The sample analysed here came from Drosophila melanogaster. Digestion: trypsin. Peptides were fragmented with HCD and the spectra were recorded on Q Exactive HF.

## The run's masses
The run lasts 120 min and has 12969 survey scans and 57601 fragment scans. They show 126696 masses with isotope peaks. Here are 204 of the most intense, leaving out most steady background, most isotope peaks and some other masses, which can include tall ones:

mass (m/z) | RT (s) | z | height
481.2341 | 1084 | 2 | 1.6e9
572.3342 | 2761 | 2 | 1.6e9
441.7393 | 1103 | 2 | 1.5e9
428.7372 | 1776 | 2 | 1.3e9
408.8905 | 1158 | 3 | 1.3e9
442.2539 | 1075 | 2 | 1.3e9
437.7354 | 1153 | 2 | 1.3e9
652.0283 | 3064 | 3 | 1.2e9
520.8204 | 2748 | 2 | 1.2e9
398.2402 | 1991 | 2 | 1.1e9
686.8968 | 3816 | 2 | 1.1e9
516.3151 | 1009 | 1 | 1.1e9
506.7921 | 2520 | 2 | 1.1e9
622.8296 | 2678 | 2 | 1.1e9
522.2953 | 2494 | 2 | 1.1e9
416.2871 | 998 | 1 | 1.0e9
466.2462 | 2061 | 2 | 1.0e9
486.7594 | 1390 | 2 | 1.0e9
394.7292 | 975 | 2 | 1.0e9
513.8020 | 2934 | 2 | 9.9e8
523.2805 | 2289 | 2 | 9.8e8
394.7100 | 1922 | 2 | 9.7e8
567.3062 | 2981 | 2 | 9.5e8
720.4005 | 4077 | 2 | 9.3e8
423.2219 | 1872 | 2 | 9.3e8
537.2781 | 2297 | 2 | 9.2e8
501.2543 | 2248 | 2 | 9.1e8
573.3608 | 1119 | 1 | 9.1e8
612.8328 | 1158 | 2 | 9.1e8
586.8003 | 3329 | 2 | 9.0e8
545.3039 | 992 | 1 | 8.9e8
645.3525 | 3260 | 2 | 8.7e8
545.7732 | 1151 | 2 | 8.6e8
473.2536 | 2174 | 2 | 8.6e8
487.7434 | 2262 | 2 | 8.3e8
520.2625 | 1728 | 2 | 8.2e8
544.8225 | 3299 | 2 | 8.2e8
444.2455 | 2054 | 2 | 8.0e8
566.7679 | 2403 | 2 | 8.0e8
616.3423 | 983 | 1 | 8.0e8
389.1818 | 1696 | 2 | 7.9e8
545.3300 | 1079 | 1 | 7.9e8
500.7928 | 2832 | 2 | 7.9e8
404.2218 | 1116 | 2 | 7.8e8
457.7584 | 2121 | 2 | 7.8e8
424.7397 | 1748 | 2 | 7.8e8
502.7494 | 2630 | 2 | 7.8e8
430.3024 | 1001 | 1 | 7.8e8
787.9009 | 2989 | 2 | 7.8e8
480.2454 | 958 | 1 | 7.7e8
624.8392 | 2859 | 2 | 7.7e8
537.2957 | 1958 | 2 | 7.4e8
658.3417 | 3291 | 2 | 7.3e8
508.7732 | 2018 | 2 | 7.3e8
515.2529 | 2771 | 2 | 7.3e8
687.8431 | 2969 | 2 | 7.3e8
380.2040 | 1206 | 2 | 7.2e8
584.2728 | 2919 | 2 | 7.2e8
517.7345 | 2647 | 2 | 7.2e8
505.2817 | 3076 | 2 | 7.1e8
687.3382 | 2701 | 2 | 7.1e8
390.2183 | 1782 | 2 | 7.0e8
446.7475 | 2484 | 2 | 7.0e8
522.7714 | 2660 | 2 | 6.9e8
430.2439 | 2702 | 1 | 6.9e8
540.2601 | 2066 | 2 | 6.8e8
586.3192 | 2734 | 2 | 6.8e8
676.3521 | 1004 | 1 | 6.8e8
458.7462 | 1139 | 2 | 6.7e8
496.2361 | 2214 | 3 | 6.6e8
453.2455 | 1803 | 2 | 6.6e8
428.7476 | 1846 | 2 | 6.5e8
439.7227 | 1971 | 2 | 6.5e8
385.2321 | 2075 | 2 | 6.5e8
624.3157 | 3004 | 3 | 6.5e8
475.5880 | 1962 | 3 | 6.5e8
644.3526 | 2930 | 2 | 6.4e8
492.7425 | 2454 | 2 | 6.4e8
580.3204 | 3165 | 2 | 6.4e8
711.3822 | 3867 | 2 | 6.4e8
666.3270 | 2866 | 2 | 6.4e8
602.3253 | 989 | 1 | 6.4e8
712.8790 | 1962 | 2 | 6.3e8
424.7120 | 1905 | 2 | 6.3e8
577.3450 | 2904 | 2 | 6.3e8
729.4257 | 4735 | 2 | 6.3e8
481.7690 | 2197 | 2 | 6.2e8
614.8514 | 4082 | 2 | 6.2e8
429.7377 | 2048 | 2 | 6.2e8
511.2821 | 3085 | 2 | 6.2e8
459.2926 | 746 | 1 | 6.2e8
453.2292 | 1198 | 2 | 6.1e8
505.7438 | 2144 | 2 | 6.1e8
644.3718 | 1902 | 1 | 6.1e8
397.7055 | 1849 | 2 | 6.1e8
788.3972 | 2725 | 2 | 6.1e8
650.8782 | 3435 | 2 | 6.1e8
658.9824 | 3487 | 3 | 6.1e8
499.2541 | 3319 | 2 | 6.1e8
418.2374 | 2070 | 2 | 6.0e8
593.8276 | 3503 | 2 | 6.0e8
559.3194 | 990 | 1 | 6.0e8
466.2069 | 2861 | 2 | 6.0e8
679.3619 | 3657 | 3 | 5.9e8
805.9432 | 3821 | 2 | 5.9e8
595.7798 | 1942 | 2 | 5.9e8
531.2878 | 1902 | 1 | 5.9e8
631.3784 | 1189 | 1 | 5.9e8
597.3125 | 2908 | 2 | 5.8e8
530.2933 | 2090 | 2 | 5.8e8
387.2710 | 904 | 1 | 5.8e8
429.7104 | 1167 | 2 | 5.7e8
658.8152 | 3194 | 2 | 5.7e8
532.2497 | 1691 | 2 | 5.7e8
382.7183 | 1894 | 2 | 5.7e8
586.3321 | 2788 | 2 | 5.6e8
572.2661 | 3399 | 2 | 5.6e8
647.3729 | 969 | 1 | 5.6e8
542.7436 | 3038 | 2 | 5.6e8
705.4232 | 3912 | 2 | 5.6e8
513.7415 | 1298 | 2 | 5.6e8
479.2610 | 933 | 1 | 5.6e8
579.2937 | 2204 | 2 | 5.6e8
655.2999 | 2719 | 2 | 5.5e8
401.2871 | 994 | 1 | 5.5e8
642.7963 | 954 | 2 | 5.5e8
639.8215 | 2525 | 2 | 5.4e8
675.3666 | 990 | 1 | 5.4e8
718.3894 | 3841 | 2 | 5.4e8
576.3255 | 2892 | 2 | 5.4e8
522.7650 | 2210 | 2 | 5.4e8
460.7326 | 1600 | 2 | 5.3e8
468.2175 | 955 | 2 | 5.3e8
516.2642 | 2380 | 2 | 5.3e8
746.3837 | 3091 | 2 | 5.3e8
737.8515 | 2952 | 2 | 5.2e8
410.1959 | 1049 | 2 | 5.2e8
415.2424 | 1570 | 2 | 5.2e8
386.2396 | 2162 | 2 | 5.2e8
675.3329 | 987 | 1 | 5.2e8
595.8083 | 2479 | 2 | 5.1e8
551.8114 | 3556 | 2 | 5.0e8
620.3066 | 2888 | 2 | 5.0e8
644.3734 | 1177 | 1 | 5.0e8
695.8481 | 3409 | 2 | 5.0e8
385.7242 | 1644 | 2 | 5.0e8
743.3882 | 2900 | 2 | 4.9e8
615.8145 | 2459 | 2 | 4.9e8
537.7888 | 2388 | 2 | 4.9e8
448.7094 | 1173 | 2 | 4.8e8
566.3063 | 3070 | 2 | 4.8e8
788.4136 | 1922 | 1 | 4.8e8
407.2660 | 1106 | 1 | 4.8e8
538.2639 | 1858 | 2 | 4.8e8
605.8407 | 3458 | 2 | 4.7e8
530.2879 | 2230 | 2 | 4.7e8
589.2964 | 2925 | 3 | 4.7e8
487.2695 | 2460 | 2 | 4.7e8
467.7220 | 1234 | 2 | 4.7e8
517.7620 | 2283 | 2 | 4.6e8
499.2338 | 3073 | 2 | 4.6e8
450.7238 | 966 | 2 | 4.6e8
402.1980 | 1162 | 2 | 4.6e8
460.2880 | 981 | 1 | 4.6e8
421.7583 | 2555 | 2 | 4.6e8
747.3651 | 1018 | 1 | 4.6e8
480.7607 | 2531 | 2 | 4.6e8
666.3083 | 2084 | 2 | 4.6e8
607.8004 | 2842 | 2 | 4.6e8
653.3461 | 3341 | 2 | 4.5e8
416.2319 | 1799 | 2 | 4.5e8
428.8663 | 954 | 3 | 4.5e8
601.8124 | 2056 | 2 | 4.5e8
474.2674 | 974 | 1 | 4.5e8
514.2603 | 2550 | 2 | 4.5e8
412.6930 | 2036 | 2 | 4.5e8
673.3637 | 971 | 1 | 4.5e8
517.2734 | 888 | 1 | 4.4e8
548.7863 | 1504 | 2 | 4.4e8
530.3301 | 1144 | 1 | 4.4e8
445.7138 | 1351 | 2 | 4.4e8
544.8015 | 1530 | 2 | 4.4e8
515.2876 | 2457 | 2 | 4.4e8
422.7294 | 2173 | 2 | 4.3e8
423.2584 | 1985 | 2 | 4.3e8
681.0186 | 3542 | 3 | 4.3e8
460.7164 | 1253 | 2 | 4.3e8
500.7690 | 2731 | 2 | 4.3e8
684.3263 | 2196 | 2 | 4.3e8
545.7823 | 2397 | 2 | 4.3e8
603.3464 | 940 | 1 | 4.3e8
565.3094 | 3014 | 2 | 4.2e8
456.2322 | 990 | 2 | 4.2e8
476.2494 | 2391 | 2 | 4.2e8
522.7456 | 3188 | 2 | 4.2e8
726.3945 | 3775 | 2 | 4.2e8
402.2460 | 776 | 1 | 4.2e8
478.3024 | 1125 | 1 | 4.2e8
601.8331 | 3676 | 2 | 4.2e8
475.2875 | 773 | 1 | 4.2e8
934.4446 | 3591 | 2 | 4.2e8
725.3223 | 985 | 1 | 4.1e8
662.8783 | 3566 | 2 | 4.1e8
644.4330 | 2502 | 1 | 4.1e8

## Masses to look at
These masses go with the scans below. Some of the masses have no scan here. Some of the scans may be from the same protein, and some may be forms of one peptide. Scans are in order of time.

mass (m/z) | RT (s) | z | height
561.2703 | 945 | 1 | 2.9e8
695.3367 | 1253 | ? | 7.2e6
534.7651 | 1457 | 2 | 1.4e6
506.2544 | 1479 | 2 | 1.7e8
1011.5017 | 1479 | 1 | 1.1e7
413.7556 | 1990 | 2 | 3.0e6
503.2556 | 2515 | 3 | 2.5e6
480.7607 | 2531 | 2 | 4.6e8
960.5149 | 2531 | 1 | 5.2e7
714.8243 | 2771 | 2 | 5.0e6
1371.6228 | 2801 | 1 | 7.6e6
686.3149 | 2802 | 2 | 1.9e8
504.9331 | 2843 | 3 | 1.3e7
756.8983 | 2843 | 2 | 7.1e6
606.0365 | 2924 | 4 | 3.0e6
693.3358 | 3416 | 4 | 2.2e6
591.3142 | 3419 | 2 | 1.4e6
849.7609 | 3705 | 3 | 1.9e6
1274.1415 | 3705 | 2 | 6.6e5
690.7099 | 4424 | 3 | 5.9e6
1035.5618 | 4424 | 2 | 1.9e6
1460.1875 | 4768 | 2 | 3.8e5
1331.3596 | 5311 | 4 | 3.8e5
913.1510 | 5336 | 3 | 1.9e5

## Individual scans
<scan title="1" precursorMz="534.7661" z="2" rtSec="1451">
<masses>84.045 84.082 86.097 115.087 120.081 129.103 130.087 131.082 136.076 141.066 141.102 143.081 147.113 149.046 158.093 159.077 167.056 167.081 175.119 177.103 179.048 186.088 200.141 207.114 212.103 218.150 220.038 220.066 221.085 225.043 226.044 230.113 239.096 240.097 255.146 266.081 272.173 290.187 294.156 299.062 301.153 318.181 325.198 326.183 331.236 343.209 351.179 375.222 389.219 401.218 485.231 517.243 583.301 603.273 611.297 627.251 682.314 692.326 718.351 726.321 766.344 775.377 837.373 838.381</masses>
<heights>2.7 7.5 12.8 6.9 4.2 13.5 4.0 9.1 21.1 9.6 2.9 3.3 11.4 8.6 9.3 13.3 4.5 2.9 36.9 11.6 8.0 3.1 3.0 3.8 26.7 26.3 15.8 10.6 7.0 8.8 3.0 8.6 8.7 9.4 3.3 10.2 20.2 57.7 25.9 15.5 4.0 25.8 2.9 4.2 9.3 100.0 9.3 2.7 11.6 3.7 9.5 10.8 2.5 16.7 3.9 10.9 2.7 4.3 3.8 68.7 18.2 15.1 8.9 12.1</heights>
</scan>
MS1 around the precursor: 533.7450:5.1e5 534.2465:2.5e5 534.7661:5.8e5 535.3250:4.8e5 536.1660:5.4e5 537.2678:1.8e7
Best candidate: VH[+57.0215]GPYDPAR, low
Peak labels: y3 343.209 | b6 726.321 | y1 175.119 | b2 294.156 | imm Y 136.076 | y7 775.377 | y8++ 485.231 | b3 351.179 | y1-NH3 158.093 | y3-NH3 326.183 | b5 611.297 | y6 718.351 | y3-H2O 325.198 | a5 583.301

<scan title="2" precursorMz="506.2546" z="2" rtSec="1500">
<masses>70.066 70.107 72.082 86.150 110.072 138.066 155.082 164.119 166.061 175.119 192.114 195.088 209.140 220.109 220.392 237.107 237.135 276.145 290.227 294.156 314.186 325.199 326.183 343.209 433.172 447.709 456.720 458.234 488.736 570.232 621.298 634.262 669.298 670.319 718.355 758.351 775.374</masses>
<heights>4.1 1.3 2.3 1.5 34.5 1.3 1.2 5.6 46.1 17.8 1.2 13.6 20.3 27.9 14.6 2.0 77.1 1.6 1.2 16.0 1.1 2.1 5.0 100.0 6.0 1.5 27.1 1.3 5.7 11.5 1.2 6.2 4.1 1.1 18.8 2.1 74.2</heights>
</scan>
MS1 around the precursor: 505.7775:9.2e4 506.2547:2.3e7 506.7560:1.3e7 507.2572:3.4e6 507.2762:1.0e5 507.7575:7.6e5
Best candidate: VHGPYDPAR, high
Peak labels: y3 343.209 | b2 237.135 | y7 775.374 | imm H 110.072 | y8++ 456.720 | a2 209.140 | y6 718.355 | y1 175.119 | b3 294.156 | HG internal 195.088 | GPYD internal 433.172 | y3-NH3 326.183 | imm P 70.066 | b6 669.298 | imm V 72.082 | y3-H2O 325.199 | y7-NH3 758.351 | b3-H2O 276.145 | y4 458.234 | y5 621.298 | GP internal 155.082

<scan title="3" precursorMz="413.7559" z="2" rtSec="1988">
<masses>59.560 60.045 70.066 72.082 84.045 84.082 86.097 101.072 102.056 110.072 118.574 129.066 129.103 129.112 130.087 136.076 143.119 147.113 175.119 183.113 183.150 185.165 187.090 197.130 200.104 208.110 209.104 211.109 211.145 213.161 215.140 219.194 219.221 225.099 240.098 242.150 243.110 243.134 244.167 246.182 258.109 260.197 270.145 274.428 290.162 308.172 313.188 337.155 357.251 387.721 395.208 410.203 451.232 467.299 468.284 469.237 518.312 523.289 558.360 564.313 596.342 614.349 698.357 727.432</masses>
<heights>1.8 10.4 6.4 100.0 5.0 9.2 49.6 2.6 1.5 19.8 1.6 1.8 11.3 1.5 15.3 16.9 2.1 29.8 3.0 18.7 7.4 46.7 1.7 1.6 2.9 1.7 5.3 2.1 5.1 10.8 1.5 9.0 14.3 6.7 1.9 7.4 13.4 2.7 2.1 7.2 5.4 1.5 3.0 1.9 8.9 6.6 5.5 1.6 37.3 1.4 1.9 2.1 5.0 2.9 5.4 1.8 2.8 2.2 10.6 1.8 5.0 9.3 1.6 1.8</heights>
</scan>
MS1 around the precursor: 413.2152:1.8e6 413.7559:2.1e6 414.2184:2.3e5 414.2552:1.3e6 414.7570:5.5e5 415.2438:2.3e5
Best candidate: VLEQPIK, fairly high
Peak labels: imm V 72.082 | imm L/I 86.097 | a2 185.165 | y3 357.251 | y1 147.113 | y1-NH3 130.087 | y1-H2O 129.103 | b2 213.161 | y5 614.349 | imm K-NH3 84.082 | PI-CO internal 183.150 | imm P 70.066 | y4-NH3 468.284 | EQ internal 258.109 | PI internal 211.145 | y5-H2O 596.342 | imm E-H2O 84.045 | y4-H2O 467.299 | LE internal 243.134 | imm Q 101.072 | EQ-H2O internal 240.098 | y6 727.432 | y2 260.197 | LE-CO internal 215.140 | imm E 102.056

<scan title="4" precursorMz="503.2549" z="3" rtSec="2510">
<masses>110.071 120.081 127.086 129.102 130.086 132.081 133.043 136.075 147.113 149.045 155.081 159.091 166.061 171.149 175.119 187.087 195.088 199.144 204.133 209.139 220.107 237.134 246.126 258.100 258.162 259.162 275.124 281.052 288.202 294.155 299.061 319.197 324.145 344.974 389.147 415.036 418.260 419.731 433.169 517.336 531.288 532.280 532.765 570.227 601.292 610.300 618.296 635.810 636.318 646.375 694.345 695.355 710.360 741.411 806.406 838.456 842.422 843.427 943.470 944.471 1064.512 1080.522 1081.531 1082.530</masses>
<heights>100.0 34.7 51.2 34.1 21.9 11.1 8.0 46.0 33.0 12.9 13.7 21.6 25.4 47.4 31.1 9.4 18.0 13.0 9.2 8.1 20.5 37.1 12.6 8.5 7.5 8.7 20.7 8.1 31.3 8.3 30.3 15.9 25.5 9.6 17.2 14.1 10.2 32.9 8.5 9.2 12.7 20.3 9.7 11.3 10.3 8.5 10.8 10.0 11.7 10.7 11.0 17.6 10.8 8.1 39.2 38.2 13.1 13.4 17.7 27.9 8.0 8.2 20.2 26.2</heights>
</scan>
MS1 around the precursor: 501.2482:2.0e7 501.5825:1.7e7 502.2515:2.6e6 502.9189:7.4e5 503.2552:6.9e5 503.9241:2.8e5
Best candidate: VHGPYDPARFYGK isolated at M+1, high
Peak labels: imm H 110.071 | imm Y 136.075 | y7 838.456 | b2 237.134 | imm F 120.081 | y1-H2O 129.102 | y1 147.113 | y7++ 419.731 | y1-NH3 130.086 | y11++ 13C 636.318 | y11++ 635.810 | y2 204.133 | GPYD internal 433.169 | b3 294.155 | a2 209.139

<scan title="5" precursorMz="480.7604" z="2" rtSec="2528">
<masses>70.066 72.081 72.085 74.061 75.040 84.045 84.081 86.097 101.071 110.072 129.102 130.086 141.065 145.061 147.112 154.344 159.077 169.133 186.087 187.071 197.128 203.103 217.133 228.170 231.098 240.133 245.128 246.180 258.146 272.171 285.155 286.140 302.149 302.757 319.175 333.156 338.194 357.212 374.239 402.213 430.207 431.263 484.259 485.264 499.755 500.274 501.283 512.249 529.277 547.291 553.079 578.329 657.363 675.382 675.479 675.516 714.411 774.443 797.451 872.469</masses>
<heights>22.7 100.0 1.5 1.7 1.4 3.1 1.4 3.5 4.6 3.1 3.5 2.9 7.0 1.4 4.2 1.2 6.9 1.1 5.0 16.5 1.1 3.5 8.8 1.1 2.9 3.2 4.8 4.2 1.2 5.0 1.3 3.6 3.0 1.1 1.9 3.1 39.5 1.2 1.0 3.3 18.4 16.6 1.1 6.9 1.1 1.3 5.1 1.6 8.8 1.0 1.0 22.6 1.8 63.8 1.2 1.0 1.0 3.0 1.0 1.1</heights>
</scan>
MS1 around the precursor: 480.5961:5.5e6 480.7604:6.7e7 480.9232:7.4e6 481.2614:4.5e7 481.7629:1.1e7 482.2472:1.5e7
Best candidate: ADVPFGQVK, high
Peak labels: imm V 72.081 | y6 675.382 | y6++ 338.194 | imm P 70.066 | y5 578.329 | PFGQ internal 430.207 | y4 431.263 | b2 187.071 | PF-CO internal 217.133 | PFGQV internal 529.277 | a2 159.077 | GQ internal 186.087 | PF internal 245.128 | imm Q 101.071 | y2 246.180 | y1 147.112 | b3 286.140 | y1-H2O 129.102 | imm Q-NH3 84.045 | FGQ internal 333.156 | PFG internal 302.149 | y7 774.443 | y1-NH3 130.086 | b5-H2O 512.249 | imm K-NH3 84.081 | GQV internal 285.155 | a3 258.146 | y3-NH3 357.212 | VP internal 197.128 | VP-CO internal 169.133 | y2-H2O 228.170 | y3 374.239

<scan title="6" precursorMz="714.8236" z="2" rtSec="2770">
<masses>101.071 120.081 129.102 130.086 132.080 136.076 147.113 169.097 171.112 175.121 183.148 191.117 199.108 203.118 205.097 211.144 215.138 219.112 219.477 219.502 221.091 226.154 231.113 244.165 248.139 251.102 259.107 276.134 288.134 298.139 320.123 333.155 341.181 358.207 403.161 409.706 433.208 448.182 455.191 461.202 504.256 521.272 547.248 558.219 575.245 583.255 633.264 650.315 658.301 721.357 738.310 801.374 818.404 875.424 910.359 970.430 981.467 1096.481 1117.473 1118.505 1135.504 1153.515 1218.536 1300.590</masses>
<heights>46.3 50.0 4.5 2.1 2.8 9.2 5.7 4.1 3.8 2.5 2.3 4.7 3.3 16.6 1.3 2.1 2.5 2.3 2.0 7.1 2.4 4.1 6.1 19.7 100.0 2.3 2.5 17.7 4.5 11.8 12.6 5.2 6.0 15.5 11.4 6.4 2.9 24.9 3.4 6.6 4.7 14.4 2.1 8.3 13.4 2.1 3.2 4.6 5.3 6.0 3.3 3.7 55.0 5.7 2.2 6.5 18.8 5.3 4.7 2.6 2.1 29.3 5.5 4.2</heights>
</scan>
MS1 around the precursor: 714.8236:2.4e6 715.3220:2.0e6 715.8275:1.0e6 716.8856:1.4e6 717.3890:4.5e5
Best candidate: [+57.0215]-AFGDYPAEYNPK, fairly high
Peak labels: a2 248.139 | y7 818.404 | imm F 120.081 | a1 101.071 | y10 1153.515 | b4 448.182 | y2 244.165 | y8 981.467 | b2 276.134 | y3 358.207 | y4 521.272 | PAEYN internal 575.245 | FGD internal 320.123 | PAE internal 298.139 | imm Y 136.076 | YPAE internal 461.202 | y7++ 409.706 | y6 721.357 | y3-NH3 341.181 | y1 147.113 | b3 333.155 | y5 650.315 | y1-H2O 129.102 | y11 1300.590 | y2-H2O 226.154 | PA internal 169.097 | y7-NH3 801.374 | y10-H2O 1135.504 | y1-NH3 130.086 | FG internal 205.097

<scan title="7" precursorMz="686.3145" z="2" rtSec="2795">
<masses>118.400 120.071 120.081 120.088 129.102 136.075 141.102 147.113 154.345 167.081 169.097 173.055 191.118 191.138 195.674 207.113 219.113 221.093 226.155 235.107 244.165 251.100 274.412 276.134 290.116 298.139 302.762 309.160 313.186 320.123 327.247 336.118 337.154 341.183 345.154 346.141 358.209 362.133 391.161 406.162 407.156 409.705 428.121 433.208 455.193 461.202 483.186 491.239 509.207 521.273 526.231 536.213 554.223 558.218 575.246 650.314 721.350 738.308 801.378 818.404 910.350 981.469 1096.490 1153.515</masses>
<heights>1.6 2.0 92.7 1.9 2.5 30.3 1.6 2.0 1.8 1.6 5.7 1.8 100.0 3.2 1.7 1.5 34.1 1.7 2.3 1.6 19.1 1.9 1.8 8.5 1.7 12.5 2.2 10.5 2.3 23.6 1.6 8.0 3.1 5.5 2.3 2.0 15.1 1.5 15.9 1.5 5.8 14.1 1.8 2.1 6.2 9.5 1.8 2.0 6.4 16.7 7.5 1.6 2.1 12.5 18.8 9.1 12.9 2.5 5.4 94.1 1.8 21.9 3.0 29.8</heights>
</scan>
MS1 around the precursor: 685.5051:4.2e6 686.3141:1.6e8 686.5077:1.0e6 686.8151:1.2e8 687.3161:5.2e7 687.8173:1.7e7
Against scan 6, this peptide measures about 57.02 Da lighter. Shared peaks include scan 6's y3, y4, y5, y6, y7, y7++, y8 and y10. Shifted by that mass: that scan's b2 to 219.113, b3 to 276.134, b4 to 391.161.
Best candidate: AFGDYPAEYNPK, high
Peak labels: a2 191.118 | y7 818.404 | imm F 120.081 | b2 219.113 | imm Y 136.075 | y10 1153.515 | FGD internal 320.123 | y8 981.469 | y2 244.165 | PAEYN internal 575.246 | y4 521.273 | b4 391.161 | y3 358.209 | y7++ 409.705 | y6 721.350 | PAE internal 298.139 | YPAE internal 461.202 | y5 650.314 | b3 276.134 | GDY internal 336.118 | a5 526.231 | EYN internal 407.156 | PA internal 169.097 | y3-NH3 341.183 | y7-NH3 801.378 | y9 1096.490 | y1-H2O 129.102 | y2-H2O 226.155 | b5 554.223 | y1 147.113 | y8++ 491.239 | GD internal 173.055 | FGDY internal 483.186 | PA-CO internal 141.102 | b5-H2O 536.213

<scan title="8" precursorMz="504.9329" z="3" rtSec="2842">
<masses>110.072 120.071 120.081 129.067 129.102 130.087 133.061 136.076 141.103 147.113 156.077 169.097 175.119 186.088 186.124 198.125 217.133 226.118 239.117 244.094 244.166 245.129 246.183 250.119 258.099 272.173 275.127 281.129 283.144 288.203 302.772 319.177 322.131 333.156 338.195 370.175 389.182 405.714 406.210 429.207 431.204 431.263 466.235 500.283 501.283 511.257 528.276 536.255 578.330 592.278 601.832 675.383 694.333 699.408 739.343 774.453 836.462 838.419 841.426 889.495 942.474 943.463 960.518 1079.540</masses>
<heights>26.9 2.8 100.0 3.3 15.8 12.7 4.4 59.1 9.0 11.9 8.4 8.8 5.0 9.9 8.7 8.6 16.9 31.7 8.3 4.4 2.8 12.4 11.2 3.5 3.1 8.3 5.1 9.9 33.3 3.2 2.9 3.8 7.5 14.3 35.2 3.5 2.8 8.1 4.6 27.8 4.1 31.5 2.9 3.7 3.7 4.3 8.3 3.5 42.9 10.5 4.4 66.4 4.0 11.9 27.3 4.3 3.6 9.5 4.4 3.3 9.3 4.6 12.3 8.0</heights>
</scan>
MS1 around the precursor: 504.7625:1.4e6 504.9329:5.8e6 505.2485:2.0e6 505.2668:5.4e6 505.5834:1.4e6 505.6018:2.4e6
Against scan 5, this peptide measures about 552.27 Da heavier. Shared peaks include scan 5's y1, y2, y4, y5, y6, y6++ and y7. Moved by the same mass: that scan's b2 to 739.343 (b6 here), b3 to 838.419 (b7 here).
Best candidate: FYGK[+57.0215]ADVPFGQVK, medium
Peak labels: imm F 120.081 | y6 675.383 | imm Y 136.076 | y5 578.330 | y6++ 338.195 | a2 283.144 | y4 431.263 | GK[+57.0215]AD internal 429.207 | b6 739.343 | PF-CO internal 217.133 | y1-H2O 129.102 | FGQ internal 333.156 | y1-NH3 130.087 | PF internal 245.129 | y9 960.518 | y1 147.113 | y2 246.183 | GQ internal 186.088 | b7 838.419 | YGK[+57.0215] internal 406.210 | y11++ 601.832 | y7 774.453 | b6++ 370.175 | b4-NH3 536.255

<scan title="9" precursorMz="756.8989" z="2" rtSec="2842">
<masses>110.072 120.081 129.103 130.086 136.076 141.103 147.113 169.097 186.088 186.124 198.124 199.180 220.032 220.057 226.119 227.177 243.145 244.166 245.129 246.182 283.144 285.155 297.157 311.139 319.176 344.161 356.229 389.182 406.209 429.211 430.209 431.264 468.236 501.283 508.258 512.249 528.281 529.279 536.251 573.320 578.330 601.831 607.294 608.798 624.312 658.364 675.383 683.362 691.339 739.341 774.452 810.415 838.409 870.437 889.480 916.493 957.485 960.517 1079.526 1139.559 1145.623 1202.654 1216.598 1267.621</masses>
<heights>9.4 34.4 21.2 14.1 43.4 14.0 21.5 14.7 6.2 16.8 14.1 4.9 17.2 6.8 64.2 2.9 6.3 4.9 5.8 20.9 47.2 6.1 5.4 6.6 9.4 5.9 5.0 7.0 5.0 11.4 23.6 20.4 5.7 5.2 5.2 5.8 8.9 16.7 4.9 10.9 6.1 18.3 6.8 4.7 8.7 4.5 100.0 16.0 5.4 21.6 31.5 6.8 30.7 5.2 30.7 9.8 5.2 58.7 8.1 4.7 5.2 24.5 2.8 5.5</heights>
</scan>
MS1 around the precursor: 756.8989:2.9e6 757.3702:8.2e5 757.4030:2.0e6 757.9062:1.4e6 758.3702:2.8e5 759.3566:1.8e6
Relative to scan 5, the neutral mass is about 552.28 Da heavier. Recurring here: scan 5's y1, y2, y4, y5, y6 and y7. Shifted by that mass: that scan's b2 to 739.341 (b6 here), b3 to 838.409 (b7 here).
Best candidate: FYGK[+57.0215]ADVPFGQVK, fairly high
Peak labels: y6 675.383 | y9 960.517 | a2 283.144 | imm Y 136.076 | imm F 120.081 | y7 774.452 | b7 838.409 | y8 889.480 | y11 1202.654 | PFGQ internal 430.209 | b6 739.341 | y1 147.113 | y1-H2O 129.103 | y2 246.182 | y4 431.264 | y11++ 601.831 | PFGQV internal 529.279 | y12++ 683.362 | y1-NH3 130.086 | GK[+57.0215]AD internal 429.211 | y10++ 573.320 | b5 624.312 | b5-NH3 607.294 | a7 810.415 | b2 311.139 | GK[+57.0215] internal 243.145 | GQ internal 186.088 | GQV internal 285.155 | y5 578.330 | PF internal 245.129 | b8++ 468.236 | b11 1267.621 | y10 1145.623 | y3-H2O 356.229 | YGK[+57.0215] internal 406.209 | b4-NH3 536.251 | b10 1139.559 | y6-NH3 658.364

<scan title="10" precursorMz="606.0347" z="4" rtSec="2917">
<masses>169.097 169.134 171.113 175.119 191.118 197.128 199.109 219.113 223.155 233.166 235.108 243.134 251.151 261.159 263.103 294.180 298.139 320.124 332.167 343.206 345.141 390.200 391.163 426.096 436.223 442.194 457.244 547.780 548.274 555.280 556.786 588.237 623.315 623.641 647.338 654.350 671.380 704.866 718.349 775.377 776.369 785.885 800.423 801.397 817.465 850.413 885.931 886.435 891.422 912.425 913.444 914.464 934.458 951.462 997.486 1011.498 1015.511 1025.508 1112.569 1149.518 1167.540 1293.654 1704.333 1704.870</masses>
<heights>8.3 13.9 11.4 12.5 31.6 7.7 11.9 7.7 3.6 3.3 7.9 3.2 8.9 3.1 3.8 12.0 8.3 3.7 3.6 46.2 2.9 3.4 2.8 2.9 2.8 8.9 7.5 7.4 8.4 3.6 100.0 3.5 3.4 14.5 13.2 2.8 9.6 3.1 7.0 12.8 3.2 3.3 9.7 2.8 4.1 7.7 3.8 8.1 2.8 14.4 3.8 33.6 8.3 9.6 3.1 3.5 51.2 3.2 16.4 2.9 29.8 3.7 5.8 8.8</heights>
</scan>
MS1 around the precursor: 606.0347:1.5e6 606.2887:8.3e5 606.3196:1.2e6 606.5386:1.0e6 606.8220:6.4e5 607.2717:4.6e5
Relative to scan 7, the neutral mass is about 1049.50 Da heavier. Recurring here: scan 7's b2 and b4. Moved by the same mass, divided by the ion's charge: that scan's y2 to 1293.654 (y11 here), y7++ to 934.458 (y16++ here).
Best candidate: AFGDYPAEYNPK[+57.0215]VHGPYDPAR, medium
Peak labels: y3 343.206 | a2 191.118 | y8 912.425 | y11++ 647.338 | y7 775.377 | y1 175.119 | y16++ 934.458 | PAE internal 298.139 | b2 219.113 | y14++ 850.413 | y6 718.349 | y15++ 885.931 | FGD internal 320.124 | y11 1293.654 | y9 1011.498 | y16+++ 623.315 | y13++ 785.885 | b4 391.163

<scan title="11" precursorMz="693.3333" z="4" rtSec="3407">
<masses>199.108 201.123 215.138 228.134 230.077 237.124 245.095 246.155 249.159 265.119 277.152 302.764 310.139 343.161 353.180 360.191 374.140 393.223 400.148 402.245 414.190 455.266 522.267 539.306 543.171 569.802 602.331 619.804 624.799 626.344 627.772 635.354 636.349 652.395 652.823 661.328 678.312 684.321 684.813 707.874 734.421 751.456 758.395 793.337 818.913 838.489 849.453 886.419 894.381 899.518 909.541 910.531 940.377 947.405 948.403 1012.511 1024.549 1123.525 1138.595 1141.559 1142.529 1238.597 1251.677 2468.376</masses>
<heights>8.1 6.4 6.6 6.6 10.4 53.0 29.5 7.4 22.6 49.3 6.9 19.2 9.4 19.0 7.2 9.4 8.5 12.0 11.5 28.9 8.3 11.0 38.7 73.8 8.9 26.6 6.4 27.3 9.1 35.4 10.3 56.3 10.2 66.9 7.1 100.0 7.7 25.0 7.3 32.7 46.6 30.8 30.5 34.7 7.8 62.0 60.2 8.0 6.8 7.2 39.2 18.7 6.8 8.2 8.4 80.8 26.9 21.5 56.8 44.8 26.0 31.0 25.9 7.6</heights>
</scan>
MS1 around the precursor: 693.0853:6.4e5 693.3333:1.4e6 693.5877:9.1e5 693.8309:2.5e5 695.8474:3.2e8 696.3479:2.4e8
Best candidate: not identified

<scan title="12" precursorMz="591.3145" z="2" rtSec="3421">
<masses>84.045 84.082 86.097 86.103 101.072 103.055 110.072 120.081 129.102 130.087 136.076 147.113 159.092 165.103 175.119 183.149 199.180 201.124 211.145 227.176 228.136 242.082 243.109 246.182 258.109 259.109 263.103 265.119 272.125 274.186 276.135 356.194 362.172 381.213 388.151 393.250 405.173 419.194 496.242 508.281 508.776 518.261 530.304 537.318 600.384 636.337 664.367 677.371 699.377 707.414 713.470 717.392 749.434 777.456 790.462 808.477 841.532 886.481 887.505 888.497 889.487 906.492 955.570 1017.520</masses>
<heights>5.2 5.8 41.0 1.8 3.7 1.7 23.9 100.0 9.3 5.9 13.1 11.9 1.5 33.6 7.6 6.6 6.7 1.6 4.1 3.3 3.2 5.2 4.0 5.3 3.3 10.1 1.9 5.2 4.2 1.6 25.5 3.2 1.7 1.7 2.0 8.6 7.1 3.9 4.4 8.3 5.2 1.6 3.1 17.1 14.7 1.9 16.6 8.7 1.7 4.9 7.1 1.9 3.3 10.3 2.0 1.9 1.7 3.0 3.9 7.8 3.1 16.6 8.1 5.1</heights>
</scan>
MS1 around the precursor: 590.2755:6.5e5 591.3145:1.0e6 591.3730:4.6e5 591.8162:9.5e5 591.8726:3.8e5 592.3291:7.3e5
Best candidate: FQELGVDFVK, high
Peak labels: imm F 120.081 | imm L/I 86.097 | b2 276.135 | y6 664.367 | y8 906.492 | y1 147.113 | y7 777.456 | b2-NH3 259.109 | y1-H2O 129.102 | y3 393.250 | y4 508.281 | b3 405.173 | y1-NH3 130.087 | imm K-NH3 84.082 | y2 246.182 | imm E-H2O 84.045 | y9-H2O++ 508.776 | GVD internal 272.125 | GVDF internal 419.194 | imm Q 101.072 | QE internal 258.109 | b3-NH3 388.151 | DF internal 263.103 | VDF internal 362.172 | b4 518.261

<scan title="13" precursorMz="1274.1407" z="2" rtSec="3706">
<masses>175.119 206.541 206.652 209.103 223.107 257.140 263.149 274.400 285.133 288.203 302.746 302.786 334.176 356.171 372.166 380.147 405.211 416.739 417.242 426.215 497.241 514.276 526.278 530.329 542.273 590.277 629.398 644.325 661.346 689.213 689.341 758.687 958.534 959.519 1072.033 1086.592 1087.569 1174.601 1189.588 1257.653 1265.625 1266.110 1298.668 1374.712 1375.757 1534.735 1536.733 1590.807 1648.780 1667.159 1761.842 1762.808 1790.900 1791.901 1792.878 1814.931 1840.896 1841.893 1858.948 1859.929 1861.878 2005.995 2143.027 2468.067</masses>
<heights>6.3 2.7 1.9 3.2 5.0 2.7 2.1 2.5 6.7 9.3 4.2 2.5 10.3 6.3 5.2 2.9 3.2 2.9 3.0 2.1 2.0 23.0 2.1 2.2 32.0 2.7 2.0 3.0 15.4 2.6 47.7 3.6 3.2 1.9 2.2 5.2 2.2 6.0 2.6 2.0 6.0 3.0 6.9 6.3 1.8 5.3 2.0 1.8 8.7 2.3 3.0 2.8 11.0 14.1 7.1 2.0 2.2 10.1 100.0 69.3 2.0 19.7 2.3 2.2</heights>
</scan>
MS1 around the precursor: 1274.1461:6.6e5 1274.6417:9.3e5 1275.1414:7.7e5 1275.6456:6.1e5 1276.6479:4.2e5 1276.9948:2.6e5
Best candidate: AVYAHFPINC[+57.0215]VTSENNTVIEIR, high
Peak labels: y16 1858.948 | b6 689.341 | b5 542.273 | a5 514.276 | y17 2005.995 | a6 661.346 | b3 334.176 | y16-NH3 1841.893 | y2 288.203 | y14 1648.780 | HF internal 285.133 | y1 175.119 | AHF internal 356.171 | y12 1374.712 | y10 1174.601 | precursor-NH3++ 1265.625 | y13 1534.735 | YAH internal 372.166 | AH internal 209.103 | b4 405.211 | y8 958.534 | y3 417.242 | HF-CO internal 257.140 | y18 2143.027 | y16-H2O 1840.896 | y9 1087.569 | y18++ 1072.033 | y4 530.329 | y5 629.398 | y11-H2O 1257.653

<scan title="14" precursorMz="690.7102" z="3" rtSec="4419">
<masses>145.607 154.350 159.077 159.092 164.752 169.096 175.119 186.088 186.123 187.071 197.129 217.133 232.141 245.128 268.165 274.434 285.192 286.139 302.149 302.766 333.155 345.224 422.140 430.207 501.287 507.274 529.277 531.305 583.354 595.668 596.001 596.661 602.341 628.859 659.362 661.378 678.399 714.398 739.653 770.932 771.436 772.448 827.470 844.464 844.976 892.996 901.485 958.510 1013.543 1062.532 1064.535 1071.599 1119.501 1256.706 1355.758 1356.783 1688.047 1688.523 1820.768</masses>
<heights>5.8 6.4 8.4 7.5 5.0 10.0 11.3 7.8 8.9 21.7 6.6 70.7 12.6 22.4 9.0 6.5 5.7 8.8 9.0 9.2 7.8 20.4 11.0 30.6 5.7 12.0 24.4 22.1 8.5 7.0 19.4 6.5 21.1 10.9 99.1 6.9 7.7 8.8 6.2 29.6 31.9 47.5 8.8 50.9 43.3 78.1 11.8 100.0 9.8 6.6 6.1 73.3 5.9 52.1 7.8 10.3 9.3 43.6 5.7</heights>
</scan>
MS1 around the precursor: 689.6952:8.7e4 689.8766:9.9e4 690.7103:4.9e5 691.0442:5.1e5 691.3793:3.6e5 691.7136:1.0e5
Against scan 5, this peptide measures about 1109.60 Da heavier. The peaks in common include scan 5's b2 and b3. Moved by the same mass, divided by the ion's charge: that scan's y1 to 1256.706 (y11 here), y6++ to 892.996 (y16++ here).
Best candidate: ADVPFGQVK[+57.0215]LGEIGAWLGR, fairly high
Peak labels: y9 958.510 | y6 659.362 | y16++ 892.996 | y10 1071.599 | PF-CO internal 217.133 | y11 1256.706 | y15++ 844.464 | y7 772.448 | y14++ 13C 771.436 | PFGQ internal 430.207 | y14++ 770.932 | PFGQV internal 529.277 | PF internal 245.128 | y4 531.305 | b2 187.071 | y5 602.341 | y3 345.224 | y2 232.141 | y8 901.485 | y1 175.119 | y11++ 628.859 | PFG internal 302.149 | b3 286.139 | PFGQVK[+57.0215] internal 714.398 | a2 159.077 | GQ internal 186.088 | FGQ internal 333.155 | y12++ 678.399 | imm W 159.092 | y16+++ 595.668 | VP internal 197.129 | VK[+57.0215] internal 285.192

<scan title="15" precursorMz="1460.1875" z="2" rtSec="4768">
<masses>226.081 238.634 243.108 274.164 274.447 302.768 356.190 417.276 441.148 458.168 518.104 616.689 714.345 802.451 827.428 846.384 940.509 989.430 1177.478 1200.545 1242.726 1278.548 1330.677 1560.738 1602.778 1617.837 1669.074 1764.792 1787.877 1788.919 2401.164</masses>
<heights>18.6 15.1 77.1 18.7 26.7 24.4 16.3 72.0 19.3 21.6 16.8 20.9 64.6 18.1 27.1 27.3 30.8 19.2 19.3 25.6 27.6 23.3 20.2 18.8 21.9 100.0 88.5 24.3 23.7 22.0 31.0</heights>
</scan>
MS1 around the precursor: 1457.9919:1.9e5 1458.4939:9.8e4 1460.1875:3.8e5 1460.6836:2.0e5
Best candidate: none found

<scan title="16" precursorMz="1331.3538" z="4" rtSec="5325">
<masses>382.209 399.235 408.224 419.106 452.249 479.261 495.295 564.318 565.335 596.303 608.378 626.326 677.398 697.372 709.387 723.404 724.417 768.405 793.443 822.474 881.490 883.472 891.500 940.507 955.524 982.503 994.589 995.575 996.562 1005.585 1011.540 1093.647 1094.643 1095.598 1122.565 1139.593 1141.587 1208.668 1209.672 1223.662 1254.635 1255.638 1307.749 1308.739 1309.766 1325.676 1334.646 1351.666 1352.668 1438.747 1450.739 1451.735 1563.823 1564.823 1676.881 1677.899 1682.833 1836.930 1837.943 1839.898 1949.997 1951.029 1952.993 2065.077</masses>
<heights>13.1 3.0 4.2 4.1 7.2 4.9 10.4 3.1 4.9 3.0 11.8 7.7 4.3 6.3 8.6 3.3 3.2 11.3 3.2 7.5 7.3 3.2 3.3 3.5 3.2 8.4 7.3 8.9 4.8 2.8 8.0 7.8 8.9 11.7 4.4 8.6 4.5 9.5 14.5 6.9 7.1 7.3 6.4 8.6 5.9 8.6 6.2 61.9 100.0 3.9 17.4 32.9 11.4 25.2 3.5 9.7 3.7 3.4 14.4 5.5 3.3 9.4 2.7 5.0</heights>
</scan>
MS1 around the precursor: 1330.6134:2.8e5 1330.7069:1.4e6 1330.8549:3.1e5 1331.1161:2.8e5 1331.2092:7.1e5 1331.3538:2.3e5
Best candidate: not identified

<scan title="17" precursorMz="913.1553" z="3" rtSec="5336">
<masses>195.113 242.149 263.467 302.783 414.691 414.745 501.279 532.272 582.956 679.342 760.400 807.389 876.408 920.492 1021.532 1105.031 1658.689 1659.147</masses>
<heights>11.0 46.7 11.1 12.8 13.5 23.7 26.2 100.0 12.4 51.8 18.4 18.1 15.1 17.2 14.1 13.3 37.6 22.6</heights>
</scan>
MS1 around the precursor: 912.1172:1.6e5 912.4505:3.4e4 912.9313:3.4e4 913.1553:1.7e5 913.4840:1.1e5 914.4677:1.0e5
Best candidate: no reliable match

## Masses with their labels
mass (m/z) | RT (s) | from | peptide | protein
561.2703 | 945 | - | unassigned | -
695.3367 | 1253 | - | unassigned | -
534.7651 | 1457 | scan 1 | VH[+57.0215]GPYDPAR (uncertain) | ATPsynF, if the peptide is right
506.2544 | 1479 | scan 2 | VHGPYDPAR | ATPsynF
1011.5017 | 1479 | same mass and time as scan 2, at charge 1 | VHGPYDPAR | ATPsynF
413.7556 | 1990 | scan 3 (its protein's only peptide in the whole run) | VLEQPIK | Migration and invasion enhancer 1 (B7FNM1) (rests on one peptide)
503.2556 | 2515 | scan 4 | VHGPYDPARFYGK isolated at M+1 | ATPsynF
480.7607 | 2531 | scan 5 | ADVPFGQVK | ATPsynF
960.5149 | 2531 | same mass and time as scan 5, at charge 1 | ADVPFGQVK | ATPsynF
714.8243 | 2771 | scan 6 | [+57.0215]-AFGDYPAEYNPK | ATPsynF
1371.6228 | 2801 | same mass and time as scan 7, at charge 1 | AFGDYPAEYNPK | ATPsynF
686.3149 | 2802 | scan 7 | AFGDYPAEYNPK | ATPsynF
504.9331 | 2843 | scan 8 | FYGK[+57.0215]ADVPFGQVK (uncertain) | ATPsynF, if the peptide is right
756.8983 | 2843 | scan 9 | FYGK[+57.0215]ADVPFGQVK | ATPsynF
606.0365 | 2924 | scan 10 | AFGDYPAEYNPK[+57.0215]VHGPYDPAR (uncertain) | ATPsynF, if the peptide is right
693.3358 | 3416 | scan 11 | unassigned | -
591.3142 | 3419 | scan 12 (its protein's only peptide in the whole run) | FQELGVDFVK | Glo1 (rests on one peptide)
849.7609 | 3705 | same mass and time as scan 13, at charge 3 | AVYAHFPINC[+57.0215]VTSENNTVIEIR | RpL9
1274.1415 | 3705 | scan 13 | AVYAHFPINC[+57.0215]VTSENNTVIEIR | RpL9
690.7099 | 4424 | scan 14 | ADVPFGQVK[+57.0215]LGEIGAWLGR | ATPsynF
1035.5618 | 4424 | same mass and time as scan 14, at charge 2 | ADVPFGQVK[+57.0215]LGEIGAWLGR | ATPsynF
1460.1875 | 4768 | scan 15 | unassigned | -
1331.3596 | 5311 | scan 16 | unassigned | -
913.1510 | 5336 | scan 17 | unassigned | -

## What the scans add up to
- Scans 2, 4, 5, 6, 7, 9 and 14: 6 peptides of Putative ATP synthase subunit f, mitochondrial (ATPsynF, Q9W141). These scans cover residues 2-45 of its 107 residues. Scans 1, 8 and 10 may belong here too.